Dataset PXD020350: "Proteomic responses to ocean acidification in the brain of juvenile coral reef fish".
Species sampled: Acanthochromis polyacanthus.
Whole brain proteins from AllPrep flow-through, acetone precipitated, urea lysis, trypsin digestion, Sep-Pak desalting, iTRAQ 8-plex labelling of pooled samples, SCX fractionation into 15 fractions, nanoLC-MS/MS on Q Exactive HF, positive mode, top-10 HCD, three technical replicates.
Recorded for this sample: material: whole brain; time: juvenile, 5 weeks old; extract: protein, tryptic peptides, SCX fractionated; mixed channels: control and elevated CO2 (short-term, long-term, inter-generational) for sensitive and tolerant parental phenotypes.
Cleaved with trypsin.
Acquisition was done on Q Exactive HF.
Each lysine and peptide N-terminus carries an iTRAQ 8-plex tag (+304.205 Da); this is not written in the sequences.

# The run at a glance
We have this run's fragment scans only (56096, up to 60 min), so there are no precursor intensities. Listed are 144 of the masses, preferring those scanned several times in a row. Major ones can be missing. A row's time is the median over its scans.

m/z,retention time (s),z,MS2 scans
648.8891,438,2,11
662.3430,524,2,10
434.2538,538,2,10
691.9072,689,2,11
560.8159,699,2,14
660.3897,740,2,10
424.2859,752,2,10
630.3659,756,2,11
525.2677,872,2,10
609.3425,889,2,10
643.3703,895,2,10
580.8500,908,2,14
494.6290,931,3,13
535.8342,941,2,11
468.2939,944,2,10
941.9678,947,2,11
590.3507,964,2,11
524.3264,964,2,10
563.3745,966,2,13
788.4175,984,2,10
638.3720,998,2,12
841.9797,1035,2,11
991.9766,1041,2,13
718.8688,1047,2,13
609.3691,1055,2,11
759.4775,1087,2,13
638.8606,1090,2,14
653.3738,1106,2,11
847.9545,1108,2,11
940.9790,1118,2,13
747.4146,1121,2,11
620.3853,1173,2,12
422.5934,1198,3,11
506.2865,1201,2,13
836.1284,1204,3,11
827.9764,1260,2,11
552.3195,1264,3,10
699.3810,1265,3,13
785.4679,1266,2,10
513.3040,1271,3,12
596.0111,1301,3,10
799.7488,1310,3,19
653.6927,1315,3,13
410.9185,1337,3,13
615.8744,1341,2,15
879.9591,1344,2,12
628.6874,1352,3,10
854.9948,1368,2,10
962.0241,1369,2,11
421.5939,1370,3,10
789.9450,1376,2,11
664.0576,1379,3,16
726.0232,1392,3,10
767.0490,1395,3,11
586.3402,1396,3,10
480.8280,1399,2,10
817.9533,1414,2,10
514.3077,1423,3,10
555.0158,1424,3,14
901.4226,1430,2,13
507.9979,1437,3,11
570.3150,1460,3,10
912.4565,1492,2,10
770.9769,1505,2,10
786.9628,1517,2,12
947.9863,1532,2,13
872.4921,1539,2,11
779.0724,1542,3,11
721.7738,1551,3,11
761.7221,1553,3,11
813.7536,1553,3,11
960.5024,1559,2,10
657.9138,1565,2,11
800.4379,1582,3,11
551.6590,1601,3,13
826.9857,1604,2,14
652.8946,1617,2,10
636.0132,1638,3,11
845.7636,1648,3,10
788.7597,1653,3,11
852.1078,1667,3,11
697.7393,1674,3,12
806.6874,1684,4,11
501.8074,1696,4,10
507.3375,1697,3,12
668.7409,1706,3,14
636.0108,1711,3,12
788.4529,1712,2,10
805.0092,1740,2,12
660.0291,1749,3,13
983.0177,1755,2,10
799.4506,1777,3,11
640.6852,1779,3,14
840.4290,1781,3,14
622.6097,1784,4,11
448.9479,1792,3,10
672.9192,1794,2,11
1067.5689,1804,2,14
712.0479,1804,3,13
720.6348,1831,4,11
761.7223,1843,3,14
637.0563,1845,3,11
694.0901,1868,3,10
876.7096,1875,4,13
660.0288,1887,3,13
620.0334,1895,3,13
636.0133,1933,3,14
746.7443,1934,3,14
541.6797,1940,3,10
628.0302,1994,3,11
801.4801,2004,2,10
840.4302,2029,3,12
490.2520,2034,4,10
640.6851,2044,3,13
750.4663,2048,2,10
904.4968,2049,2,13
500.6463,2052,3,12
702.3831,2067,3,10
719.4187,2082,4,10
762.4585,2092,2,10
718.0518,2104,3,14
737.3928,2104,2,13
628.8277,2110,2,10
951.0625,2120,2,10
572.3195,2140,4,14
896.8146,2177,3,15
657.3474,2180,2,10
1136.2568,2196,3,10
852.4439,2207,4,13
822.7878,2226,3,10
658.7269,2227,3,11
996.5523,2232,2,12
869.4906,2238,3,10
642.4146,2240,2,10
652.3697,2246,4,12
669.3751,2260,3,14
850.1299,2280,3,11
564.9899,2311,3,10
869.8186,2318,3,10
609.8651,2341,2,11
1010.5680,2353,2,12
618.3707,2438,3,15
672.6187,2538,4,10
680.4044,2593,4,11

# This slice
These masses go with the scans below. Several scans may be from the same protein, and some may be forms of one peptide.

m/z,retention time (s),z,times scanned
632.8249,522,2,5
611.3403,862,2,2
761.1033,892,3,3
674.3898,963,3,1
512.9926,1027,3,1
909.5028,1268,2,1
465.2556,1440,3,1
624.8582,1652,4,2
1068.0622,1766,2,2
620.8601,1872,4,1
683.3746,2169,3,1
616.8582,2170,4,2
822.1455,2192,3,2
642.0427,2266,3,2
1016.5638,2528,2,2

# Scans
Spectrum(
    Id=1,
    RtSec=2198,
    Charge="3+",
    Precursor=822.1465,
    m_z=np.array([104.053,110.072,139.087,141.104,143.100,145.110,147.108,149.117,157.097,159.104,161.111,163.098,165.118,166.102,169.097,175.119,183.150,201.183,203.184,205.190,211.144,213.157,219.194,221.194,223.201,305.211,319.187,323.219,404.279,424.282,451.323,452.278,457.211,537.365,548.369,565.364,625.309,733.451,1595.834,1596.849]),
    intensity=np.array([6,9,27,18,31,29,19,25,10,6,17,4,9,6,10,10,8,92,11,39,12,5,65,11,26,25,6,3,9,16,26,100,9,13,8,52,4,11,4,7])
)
Matched peaks: b1+ = 452.278 | b2+ = 565.364 | y1+ = 451.323 | tag ion = 305.211 | a1+ = 424.282 | a2+ = 537.365 | b4+ = 733.451 | internal-PLMD = 457.211 | Imm-M = 104.053
Candidate: FIPAPLMDMFNKK - probable

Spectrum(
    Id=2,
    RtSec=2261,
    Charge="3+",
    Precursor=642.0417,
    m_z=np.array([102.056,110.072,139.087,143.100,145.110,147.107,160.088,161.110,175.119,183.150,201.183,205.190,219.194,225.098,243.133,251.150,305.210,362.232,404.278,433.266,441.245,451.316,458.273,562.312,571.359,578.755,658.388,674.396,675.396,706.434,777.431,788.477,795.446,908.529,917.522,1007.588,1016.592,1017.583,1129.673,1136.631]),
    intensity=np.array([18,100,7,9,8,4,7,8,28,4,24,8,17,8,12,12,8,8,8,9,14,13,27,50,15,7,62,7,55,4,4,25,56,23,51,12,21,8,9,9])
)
Matched peaks: Imm-H = 110.072 | y6+ = 658.388 | y7+ = 795.446 | b4+ = 675.396 | b6+ = 917.522 | b3+ = 562.312 | y1+ = 175.119 | y4+ = 458.273 | b5+ = 788.477 | y8+ = 908.529 | b7+ = 1016.592 | Imm-E = 102.056 | y5+ = 571.359 | y4-NH3+ = 441.245 | y9+ = 1007.588 | internal-EI = 243.133 | internal-LH = 251.150 | b2+ = 433.266 | b8+ = 1129.673 | y10+ = 1136.631 | internal-HS = 225.098 | b1+ = 362.232 | tag ion = 305.210 | y7-H2O+ = 777.431
Candidate: GAEILEVLHSLPSVR - confident

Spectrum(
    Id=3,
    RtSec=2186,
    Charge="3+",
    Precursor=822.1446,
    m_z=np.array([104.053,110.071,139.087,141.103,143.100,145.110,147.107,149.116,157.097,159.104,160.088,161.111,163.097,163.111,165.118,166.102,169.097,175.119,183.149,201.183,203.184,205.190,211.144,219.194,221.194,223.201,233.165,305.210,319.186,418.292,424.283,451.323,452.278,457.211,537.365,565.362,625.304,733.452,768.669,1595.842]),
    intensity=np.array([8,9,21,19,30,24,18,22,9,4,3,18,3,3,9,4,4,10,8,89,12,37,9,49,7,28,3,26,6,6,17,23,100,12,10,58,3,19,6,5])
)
Same precursor as scan 1 and at about the same time. The peaks in common include scan 1's b1+, b2+, b4+ and y1+.
Matched peaks: b1+ = 452.278 | b2+ = 565.362 | tag ion = 305.210 | y1+ = 451.323 | b4+ = 733.452 | a1+ = 424.283 | internal-PLMD = 457.211 | a2+ = 537.365 | Imm-M = 104.053 | internal-PAPLMD = 625.304
Candidate: FIPAPLMDMFNKK - probable

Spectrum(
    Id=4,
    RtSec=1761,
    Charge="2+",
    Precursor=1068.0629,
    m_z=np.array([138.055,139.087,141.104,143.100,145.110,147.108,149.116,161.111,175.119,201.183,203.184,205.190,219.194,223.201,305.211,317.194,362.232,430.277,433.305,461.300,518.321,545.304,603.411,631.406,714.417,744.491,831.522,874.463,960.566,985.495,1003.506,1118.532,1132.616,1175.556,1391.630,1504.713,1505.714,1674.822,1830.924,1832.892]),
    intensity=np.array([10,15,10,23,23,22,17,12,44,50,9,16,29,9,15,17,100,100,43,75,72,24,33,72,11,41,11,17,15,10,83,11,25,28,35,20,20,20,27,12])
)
Matched peaks: none
Candidate: no confident match
Part of the spectrum fits: GVGIISEGNETVEDIAAR (2+), giving y1+ = 175.119 | y3+ = 317.194 | y4+ = 430.277 | b2+ = 461.300 | b3+ = 518.321 | y5+ = 545.304 | b4+ = 631.406 | b5+ = 744.491 | b6+ = 831.522 | y8+ = 874.463 | b7+ = 960.566 | y9+ = 1003.506

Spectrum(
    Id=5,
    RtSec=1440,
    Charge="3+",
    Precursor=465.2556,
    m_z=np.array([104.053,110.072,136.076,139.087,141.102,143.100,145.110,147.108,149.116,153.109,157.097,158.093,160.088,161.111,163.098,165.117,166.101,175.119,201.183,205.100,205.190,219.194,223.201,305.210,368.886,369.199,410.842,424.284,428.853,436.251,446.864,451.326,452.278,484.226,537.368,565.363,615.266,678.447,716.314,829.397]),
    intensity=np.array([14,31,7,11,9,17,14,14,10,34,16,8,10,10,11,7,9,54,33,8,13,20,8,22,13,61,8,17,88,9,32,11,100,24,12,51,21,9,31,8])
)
Matched peaks: b1+ = 452.278 | y3+ = 369.199 | y1+ = 175.119 | b2+ = 565.363 | Imm-H = 110.072 | y6+ = 716.314 | y4+ = 484.226 | tag ion = 305.210 | y5+ = 615.266 | a1+ = 424.284 | Imm-M = 104.053 | a2+ = 537.368 | b3+ = 678.447 | y7+ = 829.397 | y1-NH3+ = 158.093
Candidate: FLLTMDGHR - confident

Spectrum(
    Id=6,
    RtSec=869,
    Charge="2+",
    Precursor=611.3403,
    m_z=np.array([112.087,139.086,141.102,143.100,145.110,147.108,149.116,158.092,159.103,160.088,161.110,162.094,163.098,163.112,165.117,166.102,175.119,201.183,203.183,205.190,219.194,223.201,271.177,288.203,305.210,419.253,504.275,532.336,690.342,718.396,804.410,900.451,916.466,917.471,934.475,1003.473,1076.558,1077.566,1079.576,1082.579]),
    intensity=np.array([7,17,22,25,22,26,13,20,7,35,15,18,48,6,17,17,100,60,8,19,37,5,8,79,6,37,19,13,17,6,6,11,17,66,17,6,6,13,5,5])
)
Matched peaks: y1+ = 175.119 | y2+ = 288.203 | b1+ = 419.253 | y1-NH3+ = 158.092 | y4+ = 504.275 | b6-H2O+ = 916.466 | b6+ = 934.475 | y6+ = 690.342 | b2+ = 532.336 | y2-NH3+ = 271.177 | Imm-R-NH3 = 112.087 | tag ion = 305.210 | b4+ = 718.396
Candidate: NLGESEIR - confident

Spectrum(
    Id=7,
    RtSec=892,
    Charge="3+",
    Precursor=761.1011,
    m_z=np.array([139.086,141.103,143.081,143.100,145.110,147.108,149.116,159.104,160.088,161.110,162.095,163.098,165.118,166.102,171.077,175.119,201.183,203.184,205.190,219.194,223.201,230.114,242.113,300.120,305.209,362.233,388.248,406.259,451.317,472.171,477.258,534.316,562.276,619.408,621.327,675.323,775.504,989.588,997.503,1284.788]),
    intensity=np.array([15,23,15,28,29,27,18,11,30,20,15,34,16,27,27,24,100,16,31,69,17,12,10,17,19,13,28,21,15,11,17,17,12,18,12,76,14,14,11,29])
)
Matched peaks: none
Candidate: no confident match

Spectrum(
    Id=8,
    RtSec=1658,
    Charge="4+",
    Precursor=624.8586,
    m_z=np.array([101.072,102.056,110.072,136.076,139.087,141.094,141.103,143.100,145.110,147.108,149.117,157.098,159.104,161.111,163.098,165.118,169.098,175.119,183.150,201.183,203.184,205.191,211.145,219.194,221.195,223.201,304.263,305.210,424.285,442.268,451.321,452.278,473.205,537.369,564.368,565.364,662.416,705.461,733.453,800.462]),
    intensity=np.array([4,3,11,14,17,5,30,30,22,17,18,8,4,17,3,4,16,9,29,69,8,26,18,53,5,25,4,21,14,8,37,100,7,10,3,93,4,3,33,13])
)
Relative to scan 1, the neutral mass is about 31.99 Da heavier. The peaks in common include that scan's b1+, b2+, b4+ and y1+.
Matched peaks: b1+ = 452.278 | b2+ = 565.364 | y1+ = 451.321 | b4+ = 733.453 | tag ion = 305.210 | a1+ = 424.285 | a2+ = 537.369 | internal-PLM(ox)D = 473.205 | b3+ = 662.416 | a4+ = 705.461
Candidate: FIPAPLM(ox)DM(ox)FNKK - probable

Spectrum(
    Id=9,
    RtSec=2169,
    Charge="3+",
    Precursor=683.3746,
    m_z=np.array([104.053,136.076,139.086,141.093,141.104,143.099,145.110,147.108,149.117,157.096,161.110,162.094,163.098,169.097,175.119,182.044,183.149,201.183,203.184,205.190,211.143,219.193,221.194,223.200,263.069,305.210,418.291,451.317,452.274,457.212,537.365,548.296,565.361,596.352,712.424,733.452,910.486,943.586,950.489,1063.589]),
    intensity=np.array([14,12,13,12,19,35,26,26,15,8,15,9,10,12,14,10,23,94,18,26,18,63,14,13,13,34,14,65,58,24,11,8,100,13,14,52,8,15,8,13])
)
Against scan 8, this peptide measures about 448.30 Da lighter. Shared peaks include scan 8's b1+, b2+, b4+ and y1+.
Matched peaks: b2+ = 565.361 | y1+ = 451.317 | b1+ = 452.274 | b4+ = 733.452 | tag ion = 305.210 | internal-PLMD = 457.212 | b6+ = 943.586 | Imm-M = 104.053 | y3+ = 712.424 | a2+ = 537.365 | y5-CH4SO+ = 910.486
Candidate: FIPAPLMDM(ox)FNK - possible or FIPAPLM(ox)DMFNK - possible
Too few site-determining ions to place the modification firmly.

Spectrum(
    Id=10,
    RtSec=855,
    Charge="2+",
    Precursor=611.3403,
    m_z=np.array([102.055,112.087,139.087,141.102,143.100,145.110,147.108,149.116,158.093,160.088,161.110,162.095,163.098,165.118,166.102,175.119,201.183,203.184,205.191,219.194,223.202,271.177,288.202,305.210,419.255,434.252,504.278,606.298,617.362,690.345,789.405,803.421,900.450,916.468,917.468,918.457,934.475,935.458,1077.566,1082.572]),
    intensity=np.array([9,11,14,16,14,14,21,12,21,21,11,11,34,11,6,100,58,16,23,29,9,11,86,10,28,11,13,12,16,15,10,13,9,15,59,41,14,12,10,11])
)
Same precursor as scan 6 and at about the same time. The peaks in common include scan 6's b1+, b6+, y1+, y2+, y4+ and y6+.
Matched peaks: y1+ = 175.119 | y2+ = 288.202 | b1+ = 419.255 | y1-NH3+ = 158.093 | b6-H2O+ = 916.468 | y6+ = 690.345 | b6+ = 934.475 | y4+ = 504.278 | y7+ = 803.421 | y2-NH3+ = 271.177 | Imm-R-NH3 = 112.087 | tag ion = 305.210 | Imm-E = 102.055
Candidate: NLGESEIR - confident

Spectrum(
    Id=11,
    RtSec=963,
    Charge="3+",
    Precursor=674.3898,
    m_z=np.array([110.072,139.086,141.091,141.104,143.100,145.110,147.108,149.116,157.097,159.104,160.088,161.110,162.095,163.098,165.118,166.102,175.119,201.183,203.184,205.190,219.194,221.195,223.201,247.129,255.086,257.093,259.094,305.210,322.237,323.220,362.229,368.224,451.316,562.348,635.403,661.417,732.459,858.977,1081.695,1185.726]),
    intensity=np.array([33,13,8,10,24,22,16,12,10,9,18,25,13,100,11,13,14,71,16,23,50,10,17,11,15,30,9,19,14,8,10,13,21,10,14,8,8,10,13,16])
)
Matched peaks: y1+ = 451.316 | tag ion = 305.210 | b1+ = 362.229 | b3+ = 562.348 | b5+ = 732.459 | b4+ = 661.417
Candidate: GSLVAVNPQDREK - probable

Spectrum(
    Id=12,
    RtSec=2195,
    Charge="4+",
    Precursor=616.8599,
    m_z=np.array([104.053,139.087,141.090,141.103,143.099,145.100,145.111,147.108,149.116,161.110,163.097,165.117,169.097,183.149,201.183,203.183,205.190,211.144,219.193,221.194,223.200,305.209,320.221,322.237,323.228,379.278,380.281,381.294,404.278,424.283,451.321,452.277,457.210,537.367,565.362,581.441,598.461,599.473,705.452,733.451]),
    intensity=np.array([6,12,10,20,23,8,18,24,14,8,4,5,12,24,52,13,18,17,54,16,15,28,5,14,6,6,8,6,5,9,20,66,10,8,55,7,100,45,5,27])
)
Same neutral mass as scan 3, in a different charge state and at about the same time. The peaks in common include scan 3's b1+, b2+, b4+ and y1+.
Matched peaks: b1+ = 452.277 | b2+ = 565.362 | b4+ = 733.451 | y1+ = 451.321 | internal-PLMD = 457.210 | a1+ = 424.283 | a2+ = 537.367 | Imm-M = 104.053
Candidate: FIPAPLMDMFNKK - probable

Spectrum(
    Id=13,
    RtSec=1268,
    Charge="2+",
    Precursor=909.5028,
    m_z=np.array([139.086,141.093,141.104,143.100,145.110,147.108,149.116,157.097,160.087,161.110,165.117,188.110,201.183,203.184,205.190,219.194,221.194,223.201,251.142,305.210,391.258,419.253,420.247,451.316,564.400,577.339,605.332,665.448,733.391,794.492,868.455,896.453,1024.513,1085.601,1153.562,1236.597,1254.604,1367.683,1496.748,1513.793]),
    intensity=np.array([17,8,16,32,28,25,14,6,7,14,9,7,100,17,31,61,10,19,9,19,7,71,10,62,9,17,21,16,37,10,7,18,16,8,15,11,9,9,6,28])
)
Matched peaks: b1+ = 419.253 | y1+ = 451.316 | b3+ = 733.391 | b2+ = 605.332 | tag ion = 305.210 | b4+ = 896.453 | a2+ = 577.339 | y3+ = 665.448 | b5+ = 1024.513 | b6+ = 1153.562 | b7-H2O+ = 1236.597 | y4+ = 794.492 | y2+ = 564.400 | b7+ = 1254.604 | b8+ = 1367.683 | y6+ = 1085.601 | a4+ = 868.455 | a1+ = 391.258
Candidate: NWQYQETIK - confident

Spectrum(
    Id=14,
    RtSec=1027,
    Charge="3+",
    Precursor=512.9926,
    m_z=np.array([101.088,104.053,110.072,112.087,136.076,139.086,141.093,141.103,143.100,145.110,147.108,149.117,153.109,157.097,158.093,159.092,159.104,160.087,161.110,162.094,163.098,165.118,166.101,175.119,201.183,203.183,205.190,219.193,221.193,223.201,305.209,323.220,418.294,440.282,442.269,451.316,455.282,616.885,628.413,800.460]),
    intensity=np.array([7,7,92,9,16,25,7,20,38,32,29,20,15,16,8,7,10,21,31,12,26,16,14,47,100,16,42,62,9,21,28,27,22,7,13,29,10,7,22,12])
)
Matched peaks: y1+ = 175.119 | y5+ = 628.413 | y7+ = 800.460 | b3++ = 455.282 | Imm-R-NH3 = 112.087 | y1-NH3+ = 158.093
Candidate: KGDLLLNR - probable

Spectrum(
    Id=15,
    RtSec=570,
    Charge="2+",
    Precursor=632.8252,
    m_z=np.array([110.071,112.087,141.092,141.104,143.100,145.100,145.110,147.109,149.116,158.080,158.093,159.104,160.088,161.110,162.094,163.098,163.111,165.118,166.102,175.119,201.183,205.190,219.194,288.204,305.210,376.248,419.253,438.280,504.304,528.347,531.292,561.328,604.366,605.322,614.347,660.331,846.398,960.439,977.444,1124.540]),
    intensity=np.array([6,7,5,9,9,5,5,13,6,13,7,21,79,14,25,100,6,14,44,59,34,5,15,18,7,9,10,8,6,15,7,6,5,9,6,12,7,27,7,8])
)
Matched peaks: y1+ = 175.119 | y2+ = 288.204 | y5+ = 660.331 | b1+ = 419.253 | b3+ = 605.322 | y7+ = 846.398 | b6+ = 977.444 | y4+ = 531.292 | y1-NH3+ = 158.093 | Imm-R-NH3 = 112.087
Candidate: NADENELR - confident

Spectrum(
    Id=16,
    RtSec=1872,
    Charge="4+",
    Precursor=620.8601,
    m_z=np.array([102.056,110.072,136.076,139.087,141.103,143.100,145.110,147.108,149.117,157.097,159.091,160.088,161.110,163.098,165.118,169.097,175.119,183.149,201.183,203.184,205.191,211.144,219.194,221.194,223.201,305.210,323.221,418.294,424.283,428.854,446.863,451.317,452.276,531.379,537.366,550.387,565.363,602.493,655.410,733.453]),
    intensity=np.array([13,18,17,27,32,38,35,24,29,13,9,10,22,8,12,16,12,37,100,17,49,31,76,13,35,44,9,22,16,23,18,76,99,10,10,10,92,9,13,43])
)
Matched peaks: b1+ = 452.276 | b2+ = 565.363 | y1+ = 451.317 | tag ion = 305.210 | b4+ = 733.453 | a1+ = 424.283 | a2+ = 537.366
Candidate: FIPAPLMDM(ox)FNKK - possible or FIPAPLM(ox)DMFNKK - possible
Too few site-determining ions to place the modification firmly.

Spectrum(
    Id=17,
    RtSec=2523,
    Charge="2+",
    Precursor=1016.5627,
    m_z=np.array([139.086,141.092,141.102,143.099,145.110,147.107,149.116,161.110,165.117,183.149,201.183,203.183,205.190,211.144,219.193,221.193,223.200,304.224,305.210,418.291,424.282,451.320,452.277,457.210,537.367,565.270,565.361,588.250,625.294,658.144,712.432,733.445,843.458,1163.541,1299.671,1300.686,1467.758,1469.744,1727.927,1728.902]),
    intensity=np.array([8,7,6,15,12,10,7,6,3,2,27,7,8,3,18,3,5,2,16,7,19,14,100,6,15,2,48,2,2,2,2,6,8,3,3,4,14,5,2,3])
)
Against scan 12, the neutral mass is about 432.30 Da lighter. Recurring here: that scan's b1+, b2+, b4+ and y1+.
Matched peaks: b1+ = 452.277 | b2+ = 565.361 | a1+ = 424.282 | tag ion = 305.210 | a2+ = 537.367 | b10+ = 1467.758 | y1+ = 451.320 | y4+ = 843.458 | b4+ = 733.445 | internal-PLMD = 457.210 | internal-IP = 211.144 | y8+ = 1299.671 | internal-PAPLMD = 625.294 | internal-IP-CO = 183.149 | y3+ = 712.432 | internal-PLMDM = 588.250
Candidate: FIPAPLMDMFNK - confident

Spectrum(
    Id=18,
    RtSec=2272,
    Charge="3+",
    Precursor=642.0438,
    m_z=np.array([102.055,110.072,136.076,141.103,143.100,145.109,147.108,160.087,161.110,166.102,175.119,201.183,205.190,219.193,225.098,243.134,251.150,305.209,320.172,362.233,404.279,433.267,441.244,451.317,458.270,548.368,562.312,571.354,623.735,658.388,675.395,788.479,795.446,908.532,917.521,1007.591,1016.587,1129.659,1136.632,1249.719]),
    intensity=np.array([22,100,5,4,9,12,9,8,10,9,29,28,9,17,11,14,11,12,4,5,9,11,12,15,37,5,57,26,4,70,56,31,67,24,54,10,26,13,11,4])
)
Same precursor as scan 2 and at about the same time. The peaks in common include scan 2's y1+, y4+, y5+, y6+, y7+, y8+, y9+ and y10+.
Matched peaks: Imm-H = 110.072 | y6+ = 658.388 | y7+ = 795.446 | b3+ = 562.312 | b4+ = 675.395 | b6+ = 917.521 | y4+ = 458.270 | b5+ = 788.479 | y1+ = 175.119 | b7+ = 1016.587 | y5+ = 571.354 | y8+ = 908.532 | Imm-E = 102.055 | internal-EI = 243.134 | b8+ = 1129.659 | tag ion = 305.209 | y4-NH3+ = 441.244 | internal-HS = 225.098 | y10+ = 1136.632 | b2+ = 433.267 | internal-LH = 251.150 | y9+ = 1007.591 | b1+ = 362.233 | y11+ = 1249.719
Candidate: GAEILEVLHSLPSVR - confident

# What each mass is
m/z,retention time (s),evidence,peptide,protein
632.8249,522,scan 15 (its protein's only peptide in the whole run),NADENELR,Collagen alpha-1(XII) chain (A0A3Q1FWL3) (rests on one peptide)
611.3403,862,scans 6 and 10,NLGESEIR,26S proteasome non-ATPase regulatory subunit 6 (A0A3Q1HBB2)
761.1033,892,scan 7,unknown,-
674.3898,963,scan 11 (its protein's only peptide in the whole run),GSLVAVNPQDREK,thiopurine S-methyltransferase (A0A3Q1FXA9) (rests on one peptide)
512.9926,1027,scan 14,KGDLLLNR,26S proteasome non-ATPase regulatory subunit 6 (A0A3Q1HBB2)
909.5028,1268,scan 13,NWQYQETIK,26S proteasome non-ATPase regulatory subunit 6 (A0A3Q1HBB2)
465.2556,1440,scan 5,FLLTMDGHR,26S proteasome non-ATPase regulatory subunit 6 (A0A3Q1HBB2)
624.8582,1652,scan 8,FIPAPLM(ox)DM(ox)FNKK,CPLX1
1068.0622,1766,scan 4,unknown,-
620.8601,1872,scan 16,FIPAPLMDM(ox)FNKK (site uncertain),CPLX1
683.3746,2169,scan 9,FIPAPLMDM(ox)FNK (site uncertain),CPLX1
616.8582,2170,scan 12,FIPAPLMDMFNKK,CPLX1
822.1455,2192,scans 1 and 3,FIPAPLMDMFNKK,CPLX1
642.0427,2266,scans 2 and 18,GAEILEVLHSLPSVR,26S proteasome non-ATPase regulatory subunit 6 (A0A3Q1HBB2)
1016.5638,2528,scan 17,FIPAPLMDMFNK,CPLX1

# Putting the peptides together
- Scans 1, 3, 8, 9, 12, 16 and 17: 2 peptides of Complexin-1 (CPLX1, A0A3Q1ENJ0). These scans cover residues 121-133 of its 133 residues.
- Scans 2, 5, 6, 10, 13, 14 and 18: 5 peptides of 26S proteasome non-ATPase regulatory subunit 6 (A0A3Q1HBB2). These scans cover residues 24-32, 94-101, 243-257 and 363-379 of its 389 residues.